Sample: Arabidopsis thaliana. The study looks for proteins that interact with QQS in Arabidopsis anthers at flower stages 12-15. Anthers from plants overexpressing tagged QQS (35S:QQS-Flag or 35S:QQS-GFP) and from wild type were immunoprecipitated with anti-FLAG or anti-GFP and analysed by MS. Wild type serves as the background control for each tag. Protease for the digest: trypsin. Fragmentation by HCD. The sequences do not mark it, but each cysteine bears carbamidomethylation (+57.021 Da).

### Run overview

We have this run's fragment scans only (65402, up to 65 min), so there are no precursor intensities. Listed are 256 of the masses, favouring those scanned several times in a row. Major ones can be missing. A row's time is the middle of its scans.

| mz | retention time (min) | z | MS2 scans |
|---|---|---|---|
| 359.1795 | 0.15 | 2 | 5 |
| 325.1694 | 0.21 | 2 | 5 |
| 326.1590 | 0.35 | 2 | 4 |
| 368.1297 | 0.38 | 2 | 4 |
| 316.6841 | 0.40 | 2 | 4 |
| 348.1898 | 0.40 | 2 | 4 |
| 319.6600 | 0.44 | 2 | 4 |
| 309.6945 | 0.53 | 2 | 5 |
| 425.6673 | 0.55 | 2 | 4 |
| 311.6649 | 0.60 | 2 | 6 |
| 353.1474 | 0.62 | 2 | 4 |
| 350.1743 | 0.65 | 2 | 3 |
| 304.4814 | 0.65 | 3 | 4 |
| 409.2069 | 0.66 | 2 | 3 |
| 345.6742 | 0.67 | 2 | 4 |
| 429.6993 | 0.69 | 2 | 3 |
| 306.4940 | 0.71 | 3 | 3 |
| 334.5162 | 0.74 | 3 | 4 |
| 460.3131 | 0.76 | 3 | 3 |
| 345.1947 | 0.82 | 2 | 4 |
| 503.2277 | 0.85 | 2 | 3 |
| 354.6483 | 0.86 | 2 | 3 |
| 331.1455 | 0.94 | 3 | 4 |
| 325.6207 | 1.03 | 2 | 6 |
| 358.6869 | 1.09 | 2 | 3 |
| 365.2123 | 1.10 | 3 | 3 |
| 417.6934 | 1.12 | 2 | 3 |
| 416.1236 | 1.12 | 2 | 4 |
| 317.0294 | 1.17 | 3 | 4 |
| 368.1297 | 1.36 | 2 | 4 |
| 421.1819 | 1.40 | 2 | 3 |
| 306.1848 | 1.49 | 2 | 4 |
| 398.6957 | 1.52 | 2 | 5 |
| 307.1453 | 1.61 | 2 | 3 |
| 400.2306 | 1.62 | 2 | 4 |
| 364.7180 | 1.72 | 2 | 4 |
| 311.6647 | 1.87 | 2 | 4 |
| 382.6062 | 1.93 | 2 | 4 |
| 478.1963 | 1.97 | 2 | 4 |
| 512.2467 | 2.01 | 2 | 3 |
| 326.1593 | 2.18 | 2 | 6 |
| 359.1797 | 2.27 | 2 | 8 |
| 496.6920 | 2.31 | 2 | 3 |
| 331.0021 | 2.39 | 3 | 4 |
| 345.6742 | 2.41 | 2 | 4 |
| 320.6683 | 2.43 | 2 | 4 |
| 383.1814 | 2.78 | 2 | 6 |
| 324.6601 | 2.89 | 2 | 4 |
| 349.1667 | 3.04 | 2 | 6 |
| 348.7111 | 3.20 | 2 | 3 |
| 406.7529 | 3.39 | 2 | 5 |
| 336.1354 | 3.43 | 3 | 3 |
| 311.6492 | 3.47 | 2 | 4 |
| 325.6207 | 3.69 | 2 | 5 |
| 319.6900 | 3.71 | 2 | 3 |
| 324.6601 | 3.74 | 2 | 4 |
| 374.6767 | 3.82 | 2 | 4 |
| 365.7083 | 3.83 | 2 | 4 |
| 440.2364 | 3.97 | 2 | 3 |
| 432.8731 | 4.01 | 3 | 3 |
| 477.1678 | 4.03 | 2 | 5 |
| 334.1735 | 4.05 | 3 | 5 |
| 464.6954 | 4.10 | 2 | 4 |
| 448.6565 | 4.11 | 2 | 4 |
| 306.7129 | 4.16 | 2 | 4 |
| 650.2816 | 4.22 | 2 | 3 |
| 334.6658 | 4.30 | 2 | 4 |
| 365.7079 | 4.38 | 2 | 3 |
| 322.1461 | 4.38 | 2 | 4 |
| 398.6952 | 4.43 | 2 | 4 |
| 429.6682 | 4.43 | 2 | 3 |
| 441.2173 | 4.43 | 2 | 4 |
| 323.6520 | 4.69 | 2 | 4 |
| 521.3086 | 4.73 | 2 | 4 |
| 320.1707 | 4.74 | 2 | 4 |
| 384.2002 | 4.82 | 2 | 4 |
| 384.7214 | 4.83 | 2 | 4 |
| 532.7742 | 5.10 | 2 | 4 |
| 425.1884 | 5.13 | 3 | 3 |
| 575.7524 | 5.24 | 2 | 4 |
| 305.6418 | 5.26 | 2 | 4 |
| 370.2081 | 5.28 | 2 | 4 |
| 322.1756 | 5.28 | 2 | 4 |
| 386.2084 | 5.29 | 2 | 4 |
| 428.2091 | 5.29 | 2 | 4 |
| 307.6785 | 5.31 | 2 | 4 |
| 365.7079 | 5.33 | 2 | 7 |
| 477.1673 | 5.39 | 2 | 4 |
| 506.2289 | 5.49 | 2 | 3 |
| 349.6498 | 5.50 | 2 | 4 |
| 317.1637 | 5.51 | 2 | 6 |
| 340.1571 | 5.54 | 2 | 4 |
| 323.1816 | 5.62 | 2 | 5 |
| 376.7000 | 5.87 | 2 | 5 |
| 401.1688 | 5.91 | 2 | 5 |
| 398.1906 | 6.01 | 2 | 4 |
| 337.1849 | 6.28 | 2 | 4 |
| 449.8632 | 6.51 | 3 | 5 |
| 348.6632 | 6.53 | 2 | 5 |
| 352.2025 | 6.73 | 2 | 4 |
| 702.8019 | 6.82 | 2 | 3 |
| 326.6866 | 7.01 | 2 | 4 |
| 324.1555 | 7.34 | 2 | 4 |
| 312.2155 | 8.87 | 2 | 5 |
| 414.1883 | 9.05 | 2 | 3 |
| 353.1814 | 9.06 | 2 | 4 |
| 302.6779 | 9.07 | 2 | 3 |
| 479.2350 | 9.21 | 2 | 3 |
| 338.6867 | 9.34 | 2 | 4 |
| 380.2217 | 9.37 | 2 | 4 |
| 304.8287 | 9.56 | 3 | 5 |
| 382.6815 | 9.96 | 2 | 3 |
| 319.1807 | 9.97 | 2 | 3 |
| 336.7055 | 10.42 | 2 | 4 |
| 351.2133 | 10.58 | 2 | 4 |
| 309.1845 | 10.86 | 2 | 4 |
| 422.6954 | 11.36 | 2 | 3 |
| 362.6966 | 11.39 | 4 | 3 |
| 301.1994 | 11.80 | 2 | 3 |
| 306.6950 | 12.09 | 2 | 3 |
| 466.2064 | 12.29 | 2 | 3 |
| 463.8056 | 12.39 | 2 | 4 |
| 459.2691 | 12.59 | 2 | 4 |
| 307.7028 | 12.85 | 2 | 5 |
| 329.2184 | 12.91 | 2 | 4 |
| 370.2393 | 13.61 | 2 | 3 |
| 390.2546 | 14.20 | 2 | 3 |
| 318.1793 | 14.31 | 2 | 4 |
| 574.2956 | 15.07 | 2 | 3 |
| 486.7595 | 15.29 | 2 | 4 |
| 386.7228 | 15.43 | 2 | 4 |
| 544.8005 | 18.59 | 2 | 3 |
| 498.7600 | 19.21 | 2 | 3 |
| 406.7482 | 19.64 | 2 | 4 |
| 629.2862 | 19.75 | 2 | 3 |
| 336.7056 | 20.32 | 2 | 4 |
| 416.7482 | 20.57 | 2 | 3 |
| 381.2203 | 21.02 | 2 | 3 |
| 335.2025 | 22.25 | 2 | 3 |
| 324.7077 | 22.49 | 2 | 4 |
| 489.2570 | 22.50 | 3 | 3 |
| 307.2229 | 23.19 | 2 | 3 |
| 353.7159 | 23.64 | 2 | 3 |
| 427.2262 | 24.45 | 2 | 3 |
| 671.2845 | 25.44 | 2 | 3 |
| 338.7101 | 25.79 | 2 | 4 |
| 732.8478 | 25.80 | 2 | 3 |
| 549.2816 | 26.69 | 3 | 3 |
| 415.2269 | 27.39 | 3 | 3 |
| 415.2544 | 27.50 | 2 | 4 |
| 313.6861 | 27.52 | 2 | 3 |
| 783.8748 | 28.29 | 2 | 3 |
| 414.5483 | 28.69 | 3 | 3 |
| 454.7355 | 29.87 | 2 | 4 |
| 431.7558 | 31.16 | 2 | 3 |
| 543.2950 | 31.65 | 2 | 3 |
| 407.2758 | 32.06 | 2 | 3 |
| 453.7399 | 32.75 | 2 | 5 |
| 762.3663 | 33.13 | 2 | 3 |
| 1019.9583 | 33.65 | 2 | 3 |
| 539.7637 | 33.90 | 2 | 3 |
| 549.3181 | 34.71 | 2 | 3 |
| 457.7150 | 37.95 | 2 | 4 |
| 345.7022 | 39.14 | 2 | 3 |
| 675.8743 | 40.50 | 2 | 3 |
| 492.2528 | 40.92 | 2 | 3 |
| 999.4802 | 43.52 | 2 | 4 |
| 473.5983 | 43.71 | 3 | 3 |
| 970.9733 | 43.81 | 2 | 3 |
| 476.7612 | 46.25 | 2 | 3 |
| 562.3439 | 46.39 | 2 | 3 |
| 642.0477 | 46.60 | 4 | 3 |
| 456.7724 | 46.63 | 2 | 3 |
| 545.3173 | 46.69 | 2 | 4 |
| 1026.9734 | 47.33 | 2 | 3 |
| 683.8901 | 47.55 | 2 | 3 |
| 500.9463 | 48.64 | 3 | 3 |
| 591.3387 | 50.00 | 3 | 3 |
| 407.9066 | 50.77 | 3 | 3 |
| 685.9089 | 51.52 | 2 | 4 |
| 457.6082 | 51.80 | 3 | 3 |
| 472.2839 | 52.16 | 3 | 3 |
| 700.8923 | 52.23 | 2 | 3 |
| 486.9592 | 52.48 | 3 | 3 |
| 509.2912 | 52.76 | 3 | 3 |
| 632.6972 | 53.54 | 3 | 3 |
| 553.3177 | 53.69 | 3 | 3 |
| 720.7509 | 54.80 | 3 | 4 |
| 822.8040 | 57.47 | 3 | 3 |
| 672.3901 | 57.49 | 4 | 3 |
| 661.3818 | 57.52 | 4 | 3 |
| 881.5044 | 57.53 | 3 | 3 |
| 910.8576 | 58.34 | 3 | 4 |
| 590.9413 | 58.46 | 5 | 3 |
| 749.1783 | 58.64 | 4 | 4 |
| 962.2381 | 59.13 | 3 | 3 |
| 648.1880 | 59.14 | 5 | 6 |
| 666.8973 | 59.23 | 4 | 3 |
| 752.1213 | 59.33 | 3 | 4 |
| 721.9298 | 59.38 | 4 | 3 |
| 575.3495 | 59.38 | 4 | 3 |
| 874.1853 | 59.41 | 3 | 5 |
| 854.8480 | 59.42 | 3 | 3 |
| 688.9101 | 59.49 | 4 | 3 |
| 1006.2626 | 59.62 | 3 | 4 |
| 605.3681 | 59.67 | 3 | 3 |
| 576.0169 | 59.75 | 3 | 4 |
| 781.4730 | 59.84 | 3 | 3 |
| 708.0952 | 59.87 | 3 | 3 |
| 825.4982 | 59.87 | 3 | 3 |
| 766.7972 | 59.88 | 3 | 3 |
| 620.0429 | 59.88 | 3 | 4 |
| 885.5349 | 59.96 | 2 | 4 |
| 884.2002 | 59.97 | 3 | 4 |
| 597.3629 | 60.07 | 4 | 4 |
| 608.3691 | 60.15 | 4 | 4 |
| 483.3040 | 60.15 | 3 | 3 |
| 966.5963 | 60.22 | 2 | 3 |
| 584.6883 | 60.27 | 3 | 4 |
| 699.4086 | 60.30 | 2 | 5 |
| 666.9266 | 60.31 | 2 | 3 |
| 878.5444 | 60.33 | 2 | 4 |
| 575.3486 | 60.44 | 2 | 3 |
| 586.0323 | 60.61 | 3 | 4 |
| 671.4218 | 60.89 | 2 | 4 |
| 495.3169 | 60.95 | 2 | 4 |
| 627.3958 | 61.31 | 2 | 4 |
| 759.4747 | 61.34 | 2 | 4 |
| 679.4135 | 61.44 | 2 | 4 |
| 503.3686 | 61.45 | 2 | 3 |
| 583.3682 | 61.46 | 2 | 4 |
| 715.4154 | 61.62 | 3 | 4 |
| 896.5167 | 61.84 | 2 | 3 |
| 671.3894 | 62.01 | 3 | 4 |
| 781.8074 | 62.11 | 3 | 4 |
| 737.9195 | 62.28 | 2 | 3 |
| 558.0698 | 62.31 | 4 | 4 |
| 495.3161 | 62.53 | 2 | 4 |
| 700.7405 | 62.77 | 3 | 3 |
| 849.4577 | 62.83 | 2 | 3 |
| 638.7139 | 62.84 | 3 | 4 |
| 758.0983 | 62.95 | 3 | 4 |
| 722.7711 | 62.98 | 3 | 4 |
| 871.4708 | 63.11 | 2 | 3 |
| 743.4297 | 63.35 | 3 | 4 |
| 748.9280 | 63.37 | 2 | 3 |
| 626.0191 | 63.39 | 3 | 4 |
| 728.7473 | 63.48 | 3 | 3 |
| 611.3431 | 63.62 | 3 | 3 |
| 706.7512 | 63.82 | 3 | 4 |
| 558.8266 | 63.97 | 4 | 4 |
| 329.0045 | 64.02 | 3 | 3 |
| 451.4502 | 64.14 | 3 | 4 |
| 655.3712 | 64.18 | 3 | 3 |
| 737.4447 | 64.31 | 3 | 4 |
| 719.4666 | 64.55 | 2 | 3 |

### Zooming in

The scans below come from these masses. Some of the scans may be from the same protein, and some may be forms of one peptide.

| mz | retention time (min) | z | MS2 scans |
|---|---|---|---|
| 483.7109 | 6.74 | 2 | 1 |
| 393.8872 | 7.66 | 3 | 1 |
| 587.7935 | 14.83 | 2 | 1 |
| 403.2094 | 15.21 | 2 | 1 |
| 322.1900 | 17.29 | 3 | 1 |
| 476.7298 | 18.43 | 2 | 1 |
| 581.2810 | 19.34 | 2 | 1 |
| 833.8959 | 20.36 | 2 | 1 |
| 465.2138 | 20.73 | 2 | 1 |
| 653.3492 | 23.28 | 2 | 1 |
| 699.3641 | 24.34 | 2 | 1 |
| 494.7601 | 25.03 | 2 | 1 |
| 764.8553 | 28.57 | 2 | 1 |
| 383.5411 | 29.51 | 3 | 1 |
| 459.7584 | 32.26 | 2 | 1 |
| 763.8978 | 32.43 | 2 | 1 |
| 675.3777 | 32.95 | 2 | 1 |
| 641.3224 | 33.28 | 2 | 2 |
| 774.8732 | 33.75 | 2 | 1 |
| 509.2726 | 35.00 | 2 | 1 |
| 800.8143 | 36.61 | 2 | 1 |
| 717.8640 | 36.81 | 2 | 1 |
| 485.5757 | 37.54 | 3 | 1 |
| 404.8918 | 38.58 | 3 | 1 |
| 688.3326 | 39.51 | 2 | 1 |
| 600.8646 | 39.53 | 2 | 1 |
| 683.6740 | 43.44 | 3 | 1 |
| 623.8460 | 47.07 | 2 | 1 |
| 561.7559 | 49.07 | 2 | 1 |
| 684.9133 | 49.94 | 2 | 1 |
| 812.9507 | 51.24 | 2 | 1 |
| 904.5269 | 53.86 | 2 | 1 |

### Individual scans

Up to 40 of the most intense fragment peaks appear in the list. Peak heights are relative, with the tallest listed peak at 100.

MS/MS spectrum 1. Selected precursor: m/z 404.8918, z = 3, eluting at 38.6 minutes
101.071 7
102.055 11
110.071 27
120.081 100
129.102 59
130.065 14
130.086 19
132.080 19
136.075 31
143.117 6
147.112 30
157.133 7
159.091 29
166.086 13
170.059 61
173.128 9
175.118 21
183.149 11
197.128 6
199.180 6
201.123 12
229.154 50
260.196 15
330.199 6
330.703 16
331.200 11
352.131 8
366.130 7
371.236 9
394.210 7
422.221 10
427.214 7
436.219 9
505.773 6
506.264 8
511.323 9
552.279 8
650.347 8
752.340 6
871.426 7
Possible identities: no confident match

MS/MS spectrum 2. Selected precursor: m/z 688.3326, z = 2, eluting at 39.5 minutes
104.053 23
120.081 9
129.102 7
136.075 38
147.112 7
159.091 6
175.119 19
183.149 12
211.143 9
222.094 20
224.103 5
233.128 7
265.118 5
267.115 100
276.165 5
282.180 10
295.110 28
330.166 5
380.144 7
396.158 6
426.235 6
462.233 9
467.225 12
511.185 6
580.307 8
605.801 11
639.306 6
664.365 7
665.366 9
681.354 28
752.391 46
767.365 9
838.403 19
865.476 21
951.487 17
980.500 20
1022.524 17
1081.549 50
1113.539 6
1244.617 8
Possible identities: no confident match
A peptide near this m/z would explain some peaks: GSPLALAQAYETR, charge 2, m/z 688.86; its peaks: y1 175.119, y2 276.165, b5 426.235, y5 639.306, y6 767.365, y7 838.403, y8 951.487, y9 1022.524

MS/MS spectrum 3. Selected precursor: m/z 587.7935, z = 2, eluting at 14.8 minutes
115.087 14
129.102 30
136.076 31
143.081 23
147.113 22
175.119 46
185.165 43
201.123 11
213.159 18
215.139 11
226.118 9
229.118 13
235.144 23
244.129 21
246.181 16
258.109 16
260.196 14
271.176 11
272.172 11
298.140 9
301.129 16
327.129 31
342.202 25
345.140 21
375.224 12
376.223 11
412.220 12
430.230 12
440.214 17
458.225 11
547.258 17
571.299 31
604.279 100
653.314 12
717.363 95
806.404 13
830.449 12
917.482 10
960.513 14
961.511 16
Possible identities:
* AADSILGGNNSR (0.99)
Assigned peaks: {"y1": 175.119, "y5": 547.258, "y6": 604.279, "y7": 717.363, "y8": 830.449, "y9": 917.482, "b2": 143.081, "b3": 258.109, "b4": 345.140, "b5": 458.225, "b4-H2O": 327.129, "b5-H2O": 440.214, "a2": 115.087, "a5": 430.230, "internal-SI": 201.123}

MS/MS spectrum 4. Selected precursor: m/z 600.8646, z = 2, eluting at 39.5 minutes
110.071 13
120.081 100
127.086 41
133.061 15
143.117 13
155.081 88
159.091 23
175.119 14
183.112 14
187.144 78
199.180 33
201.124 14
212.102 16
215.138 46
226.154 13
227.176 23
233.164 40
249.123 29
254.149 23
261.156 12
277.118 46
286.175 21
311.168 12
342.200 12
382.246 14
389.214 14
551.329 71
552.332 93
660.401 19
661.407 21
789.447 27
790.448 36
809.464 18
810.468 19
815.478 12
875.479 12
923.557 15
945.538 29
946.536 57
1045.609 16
Possible identities:
* LLVQNLTMLR (0.55)
Assigned peaks: {"y1": 175.119, "y7": 875.479, "b2": 227.176, "b5-NH3": 551.329, "a2": 199.180}
Probably mixed in: GPVGVEGLLTTR, charge 2, m/z 599.84; its peaks: b2 155.081, b3 254.149, y6 660.401, y7 789.447, y9 945.538

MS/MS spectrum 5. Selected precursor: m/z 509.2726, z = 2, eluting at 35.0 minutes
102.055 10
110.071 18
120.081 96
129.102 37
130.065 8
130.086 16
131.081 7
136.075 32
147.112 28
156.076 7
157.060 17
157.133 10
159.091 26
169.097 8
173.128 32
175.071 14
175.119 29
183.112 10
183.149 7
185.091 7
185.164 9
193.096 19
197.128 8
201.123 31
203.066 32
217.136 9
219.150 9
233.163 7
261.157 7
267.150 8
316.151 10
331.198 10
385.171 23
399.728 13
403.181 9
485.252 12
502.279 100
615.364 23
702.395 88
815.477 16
Possible identities:
* SDISLPVMR (0.99)
Assigned peaks: {"y1": 175.119, "y4": 502.279, "y5": 615.364, "y6": 702.395, "y7": 815.477, "b2": 203.066, "b3": 316.151, "b4": 403.181, "y4-NH3": 485.252, "y7-NH3(2+)": 399.728, "b4-H2O": 385.171, "a2": 175.071, "internal-IS-CO": 173.128, "internal-IS-H2O": 183.112, "internal-PV": 197.128, "internal-IS": 201.123}

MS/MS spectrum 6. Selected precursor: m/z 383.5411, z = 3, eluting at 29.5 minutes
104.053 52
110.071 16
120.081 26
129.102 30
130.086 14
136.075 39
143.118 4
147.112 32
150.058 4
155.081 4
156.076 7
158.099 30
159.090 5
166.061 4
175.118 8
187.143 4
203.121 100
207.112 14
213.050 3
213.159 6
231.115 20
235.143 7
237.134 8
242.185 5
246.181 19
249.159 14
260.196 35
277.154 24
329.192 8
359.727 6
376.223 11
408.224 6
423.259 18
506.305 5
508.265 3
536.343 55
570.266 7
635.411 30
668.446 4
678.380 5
Possible identities:
* AYVHGFLDVK (0.90)
Assigned peaks: {"y1": 147.112, "y2": 246.181, "y6": 678.380, "y7(2+)": 408.224, "y1-H2O": 129.102, "y1-NH3": 130.086, "a2": 207.112, "imm H": 110.071, "imm F": 120.081, "imm Y": 136.075}

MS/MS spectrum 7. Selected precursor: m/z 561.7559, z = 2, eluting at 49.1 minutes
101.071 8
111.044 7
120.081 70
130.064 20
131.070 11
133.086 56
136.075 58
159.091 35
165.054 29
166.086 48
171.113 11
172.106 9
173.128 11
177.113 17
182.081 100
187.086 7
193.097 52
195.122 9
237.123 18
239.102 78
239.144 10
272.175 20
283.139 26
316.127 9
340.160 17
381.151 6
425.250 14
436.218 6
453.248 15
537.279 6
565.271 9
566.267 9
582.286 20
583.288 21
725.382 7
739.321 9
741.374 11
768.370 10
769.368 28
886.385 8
Possible identities:
* EHNMLGGFAF (0.65)
Assigned peaks: {"y1": 166.086, "y2": 237.123, "b3": 381.151, "b7": 739.321, "b8": 886.385, "imm F": 120.081}

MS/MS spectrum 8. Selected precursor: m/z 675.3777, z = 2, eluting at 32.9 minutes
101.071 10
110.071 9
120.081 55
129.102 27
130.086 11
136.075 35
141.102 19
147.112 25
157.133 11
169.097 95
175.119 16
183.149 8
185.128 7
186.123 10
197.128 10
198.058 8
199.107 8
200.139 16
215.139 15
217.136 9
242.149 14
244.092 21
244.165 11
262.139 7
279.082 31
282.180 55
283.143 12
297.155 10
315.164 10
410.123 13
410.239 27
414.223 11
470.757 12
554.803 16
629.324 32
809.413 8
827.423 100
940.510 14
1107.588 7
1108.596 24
Possible identities:
* GAIPALPTPADAQK (0.90)
Assigned peaks: {"y1": 147.112, "y6": 629.324, "y8": 827.423, "y9": 940.510, "y9(2+)": 470.757, "y11": 1108.596, "y11(2+)": 554.803, "b3": 242.149, "b5": 410.239, "y1-H2O": 129.102, "y1-NH3": 130.086, "y8-H2O": 809.413, "a2": 101.071, "internal-AIP": 282.180}

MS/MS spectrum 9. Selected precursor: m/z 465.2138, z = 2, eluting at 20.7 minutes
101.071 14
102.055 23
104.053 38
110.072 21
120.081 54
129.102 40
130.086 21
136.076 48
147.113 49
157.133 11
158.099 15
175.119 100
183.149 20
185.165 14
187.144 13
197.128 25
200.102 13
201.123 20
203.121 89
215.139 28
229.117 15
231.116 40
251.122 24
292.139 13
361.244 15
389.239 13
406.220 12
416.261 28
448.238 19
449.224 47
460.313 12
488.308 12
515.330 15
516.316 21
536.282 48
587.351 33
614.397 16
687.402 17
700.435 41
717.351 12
Possible identities: unidentified

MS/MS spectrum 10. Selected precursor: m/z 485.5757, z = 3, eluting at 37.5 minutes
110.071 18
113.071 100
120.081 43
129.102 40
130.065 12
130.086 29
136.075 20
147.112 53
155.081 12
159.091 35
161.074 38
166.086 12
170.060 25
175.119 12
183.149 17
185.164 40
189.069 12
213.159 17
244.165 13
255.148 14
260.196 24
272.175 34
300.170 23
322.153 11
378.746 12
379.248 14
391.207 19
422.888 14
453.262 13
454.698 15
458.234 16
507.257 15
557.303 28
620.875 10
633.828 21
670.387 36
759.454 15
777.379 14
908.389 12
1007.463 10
Possible identities:
* GMPGVHVDGMDVLK (0.90)
Assigned peaks: {"y1": 147.112, "y2": 260.196, "y7": 777.379, "y9(2+)": 507.257, "y12(2+)": 633.828, "y12(3+)": 422.888, "b2": 189.069, "y1-H2O": 129.102, "y1-NH3": 130.086, "a2": 161.074, "internal-PGVH": 391.207, "imm H": 110.071}

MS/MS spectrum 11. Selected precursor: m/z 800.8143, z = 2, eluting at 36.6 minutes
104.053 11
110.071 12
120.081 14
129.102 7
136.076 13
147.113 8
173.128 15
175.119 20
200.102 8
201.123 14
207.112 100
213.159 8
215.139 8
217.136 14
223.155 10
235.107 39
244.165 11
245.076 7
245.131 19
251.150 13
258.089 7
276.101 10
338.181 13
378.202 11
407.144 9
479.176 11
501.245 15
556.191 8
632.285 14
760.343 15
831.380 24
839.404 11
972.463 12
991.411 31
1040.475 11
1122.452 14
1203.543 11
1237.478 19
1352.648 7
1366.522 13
Possible identities:
* SFEDMCAQMYYR (0.99)
Assigned peaks: {"y1": 175.119, "y2": 338.181, "y3": 501.245, "y4": 632.285, "y5": 760.343, "y6": 831.380, "y7": 991.411, "y8": 1122.452, "y9": 1237.478, "y10": 1366.522, "b2": 235.107, "b4": 479.176, "a2": 207.112, "internal-AQ": 200.102, "internal-ED": 245.076, "imm M": 104.053, "imm F": 120.081, "imm Y": 136.076}

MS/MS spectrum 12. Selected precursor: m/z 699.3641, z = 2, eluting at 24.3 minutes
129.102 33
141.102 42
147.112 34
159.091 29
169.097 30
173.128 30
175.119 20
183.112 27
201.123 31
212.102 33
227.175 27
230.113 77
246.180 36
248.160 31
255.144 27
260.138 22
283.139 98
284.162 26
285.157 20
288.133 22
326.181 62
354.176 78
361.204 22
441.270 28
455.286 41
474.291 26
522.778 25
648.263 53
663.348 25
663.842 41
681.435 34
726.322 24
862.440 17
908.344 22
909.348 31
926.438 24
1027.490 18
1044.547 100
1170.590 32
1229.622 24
Possible identities:
* APGGAPANVACAITK (0.99)
Assigned peaks: {"y1": 147.112, "y2": 248.160, "y6": 663.348, "y10": 1044.547, "y10(2+)": 522.778, "y13": 1229.622, "y14(2+)": 663.842, "b2": 169.097, "b4": 283.139, "b5": 354.176, "y1-H2O": 129.102, "a2": 141.102, "a4": 255.144, "a5": 326.181, "internal-PGG": 212.102, "internal-ANV": 285.157}

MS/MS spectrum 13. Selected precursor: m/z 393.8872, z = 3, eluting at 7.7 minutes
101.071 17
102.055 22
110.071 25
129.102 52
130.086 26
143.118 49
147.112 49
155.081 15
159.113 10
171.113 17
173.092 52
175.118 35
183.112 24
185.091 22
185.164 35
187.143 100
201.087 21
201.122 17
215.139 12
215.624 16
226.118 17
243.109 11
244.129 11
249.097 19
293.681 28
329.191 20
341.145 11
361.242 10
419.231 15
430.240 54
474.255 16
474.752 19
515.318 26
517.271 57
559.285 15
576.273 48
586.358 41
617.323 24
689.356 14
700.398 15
Possible identities:
* TIQHGQPATVK (0.99)
Assigned peaks: {"y1": 147.112, "y5": 515.318, "y7": 700.398, "y8(2+)": 419.231, "b2": 215.139, "b10(2+)": 517.271, "y1-H2O": 129.102, "y1-NH3": 130.086, "y4-NH3(2+)": 201.122, "y9-H2O(2+)": 474.255, "y9-NH3(2+)": 474.752, "a2": 187.143, "imm Q": 101.071, "imm H": 110.071}

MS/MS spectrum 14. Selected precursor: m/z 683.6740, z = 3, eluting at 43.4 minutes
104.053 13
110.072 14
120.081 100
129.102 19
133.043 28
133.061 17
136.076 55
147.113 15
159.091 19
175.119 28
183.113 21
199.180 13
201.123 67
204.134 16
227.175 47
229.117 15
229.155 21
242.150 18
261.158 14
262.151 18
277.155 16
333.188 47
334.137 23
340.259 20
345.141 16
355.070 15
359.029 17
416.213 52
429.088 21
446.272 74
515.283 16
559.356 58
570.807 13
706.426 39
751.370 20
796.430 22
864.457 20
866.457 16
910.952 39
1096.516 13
Possible identities:
* EVTARPDIADDCFLLASR (0.99)
Assigned peaks: {"y1": 175.119, "y2": 262.151, "y3": 333.188, "y4": 446.272, "y5": 559.356, "y6": 706.426, "y7": 866.457, "y9": 1096.516, "y16(2+)": 910.952, "b2": 229.117, "b7-H2O": 751.370, "b8-H2O": 864.457, "a2": 201.123, "internal-LL-CO": 199.180, "internal-LL": 227.175, "internal-FL": 261.158, "imm F": 120.081, "imm C(cam)": 133.043}

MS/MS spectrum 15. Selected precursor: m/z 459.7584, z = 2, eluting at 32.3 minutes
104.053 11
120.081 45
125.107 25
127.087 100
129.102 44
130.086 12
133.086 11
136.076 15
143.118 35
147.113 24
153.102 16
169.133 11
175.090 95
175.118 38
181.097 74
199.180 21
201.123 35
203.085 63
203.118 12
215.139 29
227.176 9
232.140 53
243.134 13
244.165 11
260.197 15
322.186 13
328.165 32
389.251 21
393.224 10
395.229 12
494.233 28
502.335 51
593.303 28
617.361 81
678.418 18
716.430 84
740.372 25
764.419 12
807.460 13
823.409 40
Possible identities:
* AMVDILTR (0.99)
Assigned peaks: {"y1": 175.118, "y3": 389.251, "y4": 502.335, "y5": 617.361, "y6": 716.430, "b2": 203.085, "a2": 175.090, "imm M": 104.053}

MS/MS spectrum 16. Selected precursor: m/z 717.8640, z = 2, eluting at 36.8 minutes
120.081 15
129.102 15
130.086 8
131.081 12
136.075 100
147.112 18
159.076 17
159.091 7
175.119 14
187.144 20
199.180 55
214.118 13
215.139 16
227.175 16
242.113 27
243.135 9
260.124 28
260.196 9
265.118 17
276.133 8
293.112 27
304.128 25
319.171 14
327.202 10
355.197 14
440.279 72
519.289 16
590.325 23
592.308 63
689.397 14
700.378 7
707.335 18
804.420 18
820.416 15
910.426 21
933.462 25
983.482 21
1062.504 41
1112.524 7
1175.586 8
Possible identities:
* SATIEEDVASISGR (0.90)
Assigned peaks: {"y1": 175.119, "y3": 319.171, "y5": 519.289, "y6": 590.325, "y7": 689.397, "y8": 804.420, "y9": 933.462, "y10": 1062.504, "y11": 1175.586, "b2": 159.076, "b3": 260.124, "b3-H2O": 242.113, "b4-H2O": 355.197, "a2": 131.081}

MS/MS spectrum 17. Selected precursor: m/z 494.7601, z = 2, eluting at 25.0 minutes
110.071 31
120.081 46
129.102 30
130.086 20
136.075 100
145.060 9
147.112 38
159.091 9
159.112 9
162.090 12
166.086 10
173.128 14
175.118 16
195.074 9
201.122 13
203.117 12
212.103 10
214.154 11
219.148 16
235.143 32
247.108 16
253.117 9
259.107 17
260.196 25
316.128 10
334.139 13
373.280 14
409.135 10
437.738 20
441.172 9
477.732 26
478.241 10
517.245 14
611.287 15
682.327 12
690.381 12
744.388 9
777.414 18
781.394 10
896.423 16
Possible identities:
* NPSADMLLK (0.99)
Assigned peaks: {"y1": 147.112, "y2": 260.196, "y3": 373.280, "y6": 690.381, "y7": 777.414, "y8(2+)": 437.738, "b2": 212.103, "y1-H2O": 129.102, "y1-NH3": 130.086, "b2-NH3": 195.074}

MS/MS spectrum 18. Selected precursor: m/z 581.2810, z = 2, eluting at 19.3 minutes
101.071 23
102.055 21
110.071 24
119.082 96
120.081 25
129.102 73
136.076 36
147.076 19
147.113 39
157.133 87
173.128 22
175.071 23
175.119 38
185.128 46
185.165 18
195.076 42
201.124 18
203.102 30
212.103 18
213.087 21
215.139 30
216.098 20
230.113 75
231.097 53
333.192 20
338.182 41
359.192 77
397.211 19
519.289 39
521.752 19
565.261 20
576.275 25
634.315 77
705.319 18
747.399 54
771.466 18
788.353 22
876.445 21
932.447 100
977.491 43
Possible identities:
* TQGGLEDQWK (0.99)
Assigned peaks: {"y1": 147.113, "y2": 333.192, "y4": 576.275, "y5": 705.319, "y8": 932.447, "b2": 230.113, "y1-H2O": 129.102, "y9-H2O(2+)": 521.752, "b2-H2O": 212.103, "b2-NH3": 213.087, "imm Q": 101.071, "imm E": 102.055}

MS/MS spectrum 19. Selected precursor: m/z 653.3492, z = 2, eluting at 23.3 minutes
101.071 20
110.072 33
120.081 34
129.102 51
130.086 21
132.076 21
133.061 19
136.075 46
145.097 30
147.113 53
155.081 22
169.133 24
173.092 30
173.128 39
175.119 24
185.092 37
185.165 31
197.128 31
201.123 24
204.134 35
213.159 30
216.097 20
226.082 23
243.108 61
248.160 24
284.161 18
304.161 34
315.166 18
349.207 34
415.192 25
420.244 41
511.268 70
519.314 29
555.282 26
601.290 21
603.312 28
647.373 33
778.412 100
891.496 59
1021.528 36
Possible identities:
* ATNQLMQVATTK (0.90)
Assigned peaks: {"y1": 147.113, "y2": 248.160, "y3": 349.207, "y4": 420.244, "y5": 519.314, "y6": 647.373, "y7": 778.412, "y8": 891.496, "b2": 173.092, "b4": 415.192, "y1-H2O": 129.102, "y1-NH3": 130.086, "b2-H2O": 155.081, "a2": 145.097, "imm Q": 101.071}

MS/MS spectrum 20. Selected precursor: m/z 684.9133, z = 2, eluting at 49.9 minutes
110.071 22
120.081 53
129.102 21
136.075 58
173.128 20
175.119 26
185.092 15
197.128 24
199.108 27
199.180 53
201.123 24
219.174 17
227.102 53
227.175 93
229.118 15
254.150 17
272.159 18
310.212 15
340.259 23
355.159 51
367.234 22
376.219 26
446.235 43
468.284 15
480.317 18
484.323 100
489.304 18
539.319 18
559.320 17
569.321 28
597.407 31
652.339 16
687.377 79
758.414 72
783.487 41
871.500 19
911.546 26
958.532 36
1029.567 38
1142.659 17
Possible identities:
* ILIASLAGALPSSR (0.99)
Assigned peaks: {"y1": 175.119, "y4": 446.235, "y5": 559.320, "y7": 687.377, "y8": 758.414, "y9": 871.500, "y10": 958.532, "y11": 1029.567, "y12": 1142.659, "b2": 227.175, "b3": 340.259, "b5-H2O": 480.317, "a2": 199.180, "internal-SL-CO": 173.128, "internal-PS": 185.092, "internal-SL": 201.123, "internal-IAS-H2O": 254.150, "internal-IAS": 272.159}

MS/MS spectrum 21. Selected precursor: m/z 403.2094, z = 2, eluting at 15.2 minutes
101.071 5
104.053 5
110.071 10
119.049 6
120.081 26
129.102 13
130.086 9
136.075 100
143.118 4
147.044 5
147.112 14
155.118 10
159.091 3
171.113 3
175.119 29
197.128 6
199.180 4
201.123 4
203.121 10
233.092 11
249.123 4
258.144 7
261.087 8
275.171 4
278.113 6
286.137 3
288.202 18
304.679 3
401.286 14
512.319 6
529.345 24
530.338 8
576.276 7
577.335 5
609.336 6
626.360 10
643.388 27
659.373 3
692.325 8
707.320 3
Possible identities:
* LGDIMEK (0.60)
Assigned peaks: {"y1": 147.112, "y6": 692.325, "b2": 171.113, "b3": 286.137, "y1-H2O": 129.102, "y1-NH3": 130.086, "a2": 143.118, "a3": 258.144, "imm M": 104.053}

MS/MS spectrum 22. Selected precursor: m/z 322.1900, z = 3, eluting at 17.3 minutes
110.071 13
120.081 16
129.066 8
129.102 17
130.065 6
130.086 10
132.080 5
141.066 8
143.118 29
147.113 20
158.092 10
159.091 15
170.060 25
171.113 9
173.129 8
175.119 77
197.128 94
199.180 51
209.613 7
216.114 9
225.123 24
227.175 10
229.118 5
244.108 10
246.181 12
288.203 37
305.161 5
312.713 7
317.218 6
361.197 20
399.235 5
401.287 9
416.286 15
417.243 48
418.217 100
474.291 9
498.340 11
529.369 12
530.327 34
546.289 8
Possible identities:
* ESLHPILR (0.98)
Assigned peaks: {"y1": 175.119, "y2": 288.203, "y3": 401.287, "y4": 498.340, "y1-NH3": 158.092, "imm H": 110.071}

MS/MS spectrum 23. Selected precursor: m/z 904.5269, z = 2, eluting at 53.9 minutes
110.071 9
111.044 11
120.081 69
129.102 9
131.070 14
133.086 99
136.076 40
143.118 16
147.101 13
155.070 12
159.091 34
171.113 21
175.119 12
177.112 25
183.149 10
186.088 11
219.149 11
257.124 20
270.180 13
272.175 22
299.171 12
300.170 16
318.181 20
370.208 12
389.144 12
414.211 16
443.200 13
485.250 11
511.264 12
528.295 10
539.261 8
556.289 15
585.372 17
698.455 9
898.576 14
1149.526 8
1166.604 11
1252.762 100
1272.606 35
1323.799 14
Possible identities:
* WLNAAPASVSILPSIIR (0.99)
Assigned peaks: {"y1": 175.119, "y5": 585.372, "y6": 698.455, "y8": 898.576, "y12": 1252.762, "y13": 1323.799, "b2": 300.170, "b3": 414.211, "b4": 485.250, "b5": 556.289, "b5-NH3": 539.261, "a2": 272.175, "a5": 528.295, "internal-NAA": 257.124, "internal-LNA": 299.171, "internal-LNAA": 370.208, "imm W": 159.091}

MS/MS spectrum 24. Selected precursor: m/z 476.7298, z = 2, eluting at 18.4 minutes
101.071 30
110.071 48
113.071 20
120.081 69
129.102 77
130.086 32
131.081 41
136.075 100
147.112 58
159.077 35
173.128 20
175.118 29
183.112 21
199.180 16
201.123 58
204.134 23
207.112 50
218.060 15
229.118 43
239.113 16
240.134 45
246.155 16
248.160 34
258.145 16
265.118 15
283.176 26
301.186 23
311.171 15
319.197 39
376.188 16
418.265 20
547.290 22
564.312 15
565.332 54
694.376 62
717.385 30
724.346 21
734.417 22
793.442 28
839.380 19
Possible identities:
* LDYLEDGK (0.90)
Assigned peaks: {"y1": 147.112, "y2": 204.134, "y6": 724.346, "y7": 839.380, "b2": 229.118, "y1-H2O": 129.102, "y1-NH3": 130.086, "a2": 201.123, "imm Y": 136.075}
Probably mixed in: GTVEFVATK, charge 2, m/z 476.26; its peaks: b2 159.077, y2 248.160, b3 258.145, y3 319.197, y4 418.265, y5 565.332, y6 694.376, y7 793.442

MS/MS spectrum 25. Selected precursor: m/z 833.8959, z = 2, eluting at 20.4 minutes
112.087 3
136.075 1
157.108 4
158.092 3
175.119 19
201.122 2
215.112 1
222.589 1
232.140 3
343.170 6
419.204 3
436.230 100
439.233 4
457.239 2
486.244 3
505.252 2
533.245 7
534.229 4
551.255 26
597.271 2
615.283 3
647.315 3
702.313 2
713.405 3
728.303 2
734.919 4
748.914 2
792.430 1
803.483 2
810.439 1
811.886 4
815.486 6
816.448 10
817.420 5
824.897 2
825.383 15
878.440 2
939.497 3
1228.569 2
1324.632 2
Possible identities:
* RGEGPTLVECETYR (0.90)
Assigned peaks: {"y1": 175.119, "y3": 439.233, "y5": 728.303, "y11": 1324.632, "b3": 343.170, "b8": 810.439, "b9": 939.497, "b11": 1228.569, "y1-H2O": 157.108, "y1-NH3": 158.092, "y4-NH3": 551.255, "b8-H2O": 792.430, "p-H2O(2+)": 824.897, "p-NH3(2+)": 825.383, "imm R-NH3": 112.087, "imm Y": 136.075}

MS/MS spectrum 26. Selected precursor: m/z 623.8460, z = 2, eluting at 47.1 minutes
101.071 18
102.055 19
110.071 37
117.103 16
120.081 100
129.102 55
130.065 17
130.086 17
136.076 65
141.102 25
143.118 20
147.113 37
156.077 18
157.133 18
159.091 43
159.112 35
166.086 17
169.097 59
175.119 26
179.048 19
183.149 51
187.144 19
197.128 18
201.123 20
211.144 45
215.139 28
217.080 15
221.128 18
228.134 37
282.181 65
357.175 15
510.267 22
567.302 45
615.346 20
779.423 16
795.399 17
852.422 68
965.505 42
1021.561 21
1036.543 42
Possible identities:
* LPALGGLDFTSR (0.99)
Assigned peaks: {"y1": 175.119, "y4": 510.267, "y7": 795.399, "y8": 852.422, "y9": 965.505, "y10": 1036.543, "y11(2+)": 567.302, "b2": 211.144, "b3": 282.181, "a2": 183.149, "internal-PA-CO": 141.102, "internal-PA": 169.097, "internal-LGG": 228.134, "imm F": 120.081}

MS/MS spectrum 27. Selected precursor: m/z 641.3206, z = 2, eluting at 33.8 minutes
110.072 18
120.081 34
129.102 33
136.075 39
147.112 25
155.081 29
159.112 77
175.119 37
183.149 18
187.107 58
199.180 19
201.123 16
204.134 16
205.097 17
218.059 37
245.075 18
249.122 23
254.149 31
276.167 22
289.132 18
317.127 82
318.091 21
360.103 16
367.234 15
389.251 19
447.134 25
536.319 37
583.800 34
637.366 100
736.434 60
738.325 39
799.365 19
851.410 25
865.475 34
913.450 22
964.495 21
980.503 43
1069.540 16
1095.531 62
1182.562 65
Possible identities:
* VSDDEVTFLTR (0.99)
Assigned peaks: {"y1": 175.119, "y2": 276.167, "y3": 389.251, "y4": 536.319, "y5": 637.366, "y6": 736.434, "y7": 865.475, "y8": 980.503, "y9": 1095.531, "y10": 1182.562, "b2": 187.107, "a2": 159.112, "internal-VT": 201.123, "internal-DE": 245.075, "internal-TF": 249.122, "internal-SDD": 318.091, "internal-DDE": 360.103, "internal-SDDE": 447.134, "imm F": 120.081}

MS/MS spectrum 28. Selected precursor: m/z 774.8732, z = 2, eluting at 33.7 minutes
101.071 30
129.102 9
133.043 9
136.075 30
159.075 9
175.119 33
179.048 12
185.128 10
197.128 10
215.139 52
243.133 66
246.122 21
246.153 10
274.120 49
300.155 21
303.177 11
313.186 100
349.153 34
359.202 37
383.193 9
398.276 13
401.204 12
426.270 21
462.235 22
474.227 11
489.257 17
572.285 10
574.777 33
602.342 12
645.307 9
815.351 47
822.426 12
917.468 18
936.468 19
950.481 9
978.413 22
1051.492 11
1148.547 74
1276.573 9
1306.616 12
Possible identities:
* LEGTPDNGYLWQR (0.99)
Assigned peaks: {"y1": 175.119, "y2": 303.177, "y3": 489.257, "y4": 602.342, "y6": 822.426, "y7": 936.468, "y8": 1051.492, "y9": 1148.547, "y9(2+)": 574.777, "y11": 1306.616, "b2": 243.133, "b3": 300.155, "b4": 401.204, "b4-H2O": 383.193, "a2": 215.139, "internal-GT": 159.075, "imm Q": 101.071, "imm Y": 136.075}
Probably mixed in: SWANLYPEDDPSR, charge 2, m/z 775.35; its peaks: b2 274.120, y3 359.202, y4 474.227, b5 572.285, y7 815.351, y8 978.413, y11 1276.573

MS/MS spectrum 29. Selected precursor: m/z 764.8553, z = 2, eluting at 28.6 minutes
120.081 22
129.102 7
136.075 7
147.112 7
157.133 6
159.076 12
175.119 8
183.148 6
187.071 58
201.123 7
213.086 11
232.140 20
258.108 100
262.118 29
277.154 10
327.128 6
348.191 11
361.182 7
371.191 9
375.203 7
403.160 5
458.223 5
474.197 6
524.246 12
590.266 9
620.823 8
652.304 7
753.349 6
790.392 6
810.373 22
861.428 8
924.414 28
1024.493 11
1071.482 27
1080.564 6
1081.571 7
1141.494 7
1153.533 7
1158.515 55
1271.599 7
Possible identities:
* DAALSFNGTQYEGR (0.99)
Assigned peaks: {"y1": 175.119, "y2": 232.140, "y3": 361.182, "y4": 524.246, "y5": 652.304, "y6": 753.349, "y7": 810.373, "y8": 924.414, "y9": 1071.482, "y10": 1158.515, "y11": 1271.599, "b2": 187.071, "b3": 258.108, "b4": 371.191, "b5": 458.223, "y10-NH3": 1141.494, "a2": 159.076, "internal-LS": 201.123, "internal-FN": 262.118, "internal-LSF": 348.191, "imm F": 120.081, "imm Y": 136.075}

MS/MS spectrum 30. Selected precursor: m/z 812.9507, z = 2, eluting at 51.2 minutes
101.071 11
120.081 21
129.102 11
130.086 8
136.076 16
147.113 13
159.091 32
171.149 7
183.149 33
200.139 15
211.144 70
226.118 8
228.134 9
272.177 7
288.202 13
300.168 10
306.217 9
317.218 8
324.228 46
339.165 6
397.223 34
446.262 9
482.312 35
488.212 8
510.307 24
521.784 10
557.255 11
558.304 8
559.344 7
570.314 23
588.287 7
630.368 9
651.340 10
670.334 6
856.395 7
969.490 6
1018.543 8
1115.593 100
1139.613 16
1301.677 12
Possible identities:
* LPLWPSTEAAIEGIK (0.99)
Assigned peaks: {"y1": 147.113, "y3": 317.218, "y4": 446.262, "y5": 559.344, "y10": 1018.543, "y11": 1115.593, "y11(2+)": 558.304, "y12": 1301.677, "y12(2+)": 651.340, "b2": 211.144, "b3": 324.228, "b4": 510.307, "y1-H2O": 129.102, "y1-NH3": 130.086, "b3-H2O": 306.217, "a2": 183.149, "a4": 482.312, "internal-LW-CO": 272.177, "internal-LW": 300.168, "internal-PLW": 397.223, "internal-PSTEAA": 557.255, "imm W": 159.091}

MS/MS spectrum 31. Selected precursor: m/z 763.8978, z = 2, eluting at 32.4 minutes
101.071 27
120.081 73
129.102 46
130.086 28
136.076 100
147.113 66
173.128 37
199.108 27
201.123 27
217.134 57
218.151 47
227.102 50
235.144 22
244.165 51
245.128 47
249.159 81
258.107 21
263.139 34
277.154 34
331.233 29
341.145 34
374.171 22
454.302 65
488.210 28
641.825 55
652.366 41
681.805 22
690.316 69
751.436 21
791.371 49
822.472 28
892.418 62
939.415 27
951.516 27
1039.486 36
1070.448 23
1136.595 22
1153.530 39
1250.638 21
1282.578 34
Possible identities:
* LYNGQEAVSTGFIK (0.99)
Assigned peaks: {"y1": 147.113, "y6": 652.366, "y7": 751.436, "y8": 822.472, "y9": 951.516, "y11": 1136.595, "y12": 1250.638, "b2": 277.154, "y1-H2O": 129.102, "y1-NH3": 130.086, "b3-NH3": 374.171, "a2": 249.159, "imm Q": 101.071, "imm F": 120.081, "imm Y": 136.076}

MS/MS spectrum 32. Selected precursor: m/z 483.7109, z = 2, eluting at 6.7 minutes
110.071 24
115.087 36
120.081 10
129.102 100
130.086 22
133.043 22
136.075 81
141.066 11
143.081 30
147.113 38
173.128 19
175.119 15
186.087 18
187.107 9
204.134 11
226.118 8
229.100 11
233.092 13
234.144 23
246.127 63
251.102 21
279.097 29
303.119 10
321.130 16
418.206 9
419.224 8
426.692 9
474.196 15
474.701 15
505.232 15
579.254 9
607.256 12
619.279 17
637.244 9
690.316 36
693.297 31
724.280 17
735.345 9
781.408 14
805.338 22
Possible identities:
* CLNCSGAGK (0.99)
Assigned peaks: {"y1": 147.113, "y2": 204.134, "y5": 419.224, "y6": 579.254, "y7": 693.297, "y1-H2O": 129.102, "y1-NH3": 130.086, "y2-NH3": 187.107, "a1": 133.043, "a2": 246.127, "p-H2O(2+)": 474.701, "internal-GAG": 186.087}
Probably mixed in: YDANSGGER, charge 2, m/z 484.71; its peaks: y1 175.119, b2 279.097, y4 418.206, y5 505.232, y6 619.279, y7 690.316, y8 805.338

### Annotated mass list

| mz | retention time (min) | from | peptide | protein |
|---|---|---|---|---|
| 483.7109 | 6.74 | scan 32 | CLNCSGAGK | hypothetical protein (A0A7G2FCP9) |
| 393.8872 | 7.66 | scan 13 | TIQHGQPATVK | PBA1 |
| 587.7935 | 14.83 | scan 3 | AADSILGGNNSR | SPK1 |
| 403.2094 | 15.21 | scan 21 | LGDIMEK (uncertain) | SPK1, if the peptide is right |
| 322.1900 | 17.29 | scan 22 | ESLHPILR | SPK1 |
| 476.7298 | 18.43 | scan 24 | LDYLEDGK | SPK1 |
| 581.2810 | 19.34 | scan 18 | TQGGLEDQWK | SPK1 |
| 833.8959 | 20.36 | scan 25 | RGEGPTLVECETYR | Pyruvate dehydrogenase E1 component subunit alpha (A0A7G2DRX4) |
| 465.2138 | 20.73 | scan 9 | unassigned | - |
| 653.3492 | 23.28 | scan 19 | ATNQLMQVATTK | hypothetical protein (A0A7G2FCP9) |
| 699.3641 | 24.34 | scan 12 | APGGAPANVACAITK | At4g10260 |
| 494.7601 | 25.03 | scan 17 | NPSADMLLK | At4g10260 |
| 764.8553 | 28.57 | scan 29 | DAALSFNGTQYEGR | Pyruvate dehydrogenase E1 component subunit alpha (A0A7G2DRX4) |
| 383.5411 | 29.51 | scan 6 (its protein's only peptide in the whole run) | AYVHGFLDVK | CRAL-TRIO domain-containing protein (Q9FML7) (rests on one peptide) |
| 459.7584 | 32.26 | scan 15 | AMVDILTR | SPK1 |
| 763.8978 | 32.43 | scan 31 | LYNGQEAVSTGFIK | Pyruvate dehydrogenase E1 component subunit alpha (A0A7G2DRX4) |
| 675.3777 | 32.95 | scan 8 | GAIPALPTPADAQK | At4g10260 |
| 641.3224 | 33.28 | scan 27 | VSDDEVTFLTR | At4g10260 |
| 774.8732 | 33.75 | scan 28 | LEGTPDNGYLWQR | SPK1 |
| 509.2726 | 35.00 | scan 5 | SDISLPVMR | SPK1 |
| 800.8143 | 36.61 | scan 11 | SFEDMCAQMYYR | Pyruvate dehydrogenase E1 component subunit alpha (A0A7G2DRX4) |
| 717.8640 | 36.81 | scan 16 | SATIEEDVASISGR | SPK1 |
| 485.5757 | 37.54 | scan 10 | GMPGVHVDGMDVLK | Pyruvate dehydrogenase E1 component subunit alpha (A0A7G2DRX4) |
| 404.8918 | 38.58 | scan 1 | unassigned | - |
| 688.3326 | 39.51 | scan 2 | unassigned | - |
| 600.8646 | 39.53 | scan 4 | LLVQNLTMLR (uncertain) | - |
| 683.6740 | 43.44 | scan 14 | EVTARPDIADDCFLLASR | MOS14 |
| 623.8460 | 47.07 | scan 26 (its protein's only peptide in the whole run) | LPALGGLDFTSR | PAT13 (rests on one peptide) |
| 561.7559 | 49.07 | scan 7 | EHNMLGGFAF (uncertain) | Pyruvate dehydrogenase E1 component subunit alpha (A0A7G2DRX4), if the peptide is right |
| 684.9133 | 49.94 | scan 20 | ILIASLAGALPSSR | MOS14 |
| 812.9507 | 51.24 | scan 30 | LPLWPSTEAAIEGIK | At4g10260 |
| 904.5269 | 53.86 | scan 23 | WLNAAPASVSILPSIIR | MOS14 |

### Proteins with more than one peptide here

- Scans 3, 5, 15, 16, 18, 22, 24 and 28: 8 peptides of Guanine nucleotide exchange factor SPIKE 1 (SPK1, Q8SAB7). These scans cover residues 89-102, 582-590, 605-612, 698-705, 1031-1042, 1076-1088, 1123-1130 and 1660-1669 of its 1830 residues. Scan 21 may belong here too.
- Scans 8, 12, 17, 27 and 30: 5 peptides of Probable fructokinase-5 (At4g10260, O82616). These scans cover residues 35-49, 111-119, 172-186, 197-207 and 304-317 of its 324 residues.
- Scans 10, 11, 25, 29 and 31: 5 peptides of Pyruvate dehydrogenase E1 component subunit alpha (AT9943_LOCUS7, A0A7G2DRX4). These scans cover residues 206-217, 226-239, 391-404, 418-431 and 809-822 of its 835 residues. Scan 7 may belong here too.
- Scans 14, 20 and 23: 3 peptides of Transportin MOS14 (MOS14, Q8GUL2). These scans cover residues 505-521, 757-774 and 848-861 of its 958 residues.
- Scans 19 and 32: 2 peptides of hypothetical protein (AT9943_LOCUS18455, A0A7G2FCP9). These scans cover residues 637-648 and 650-658 of its 683 residues.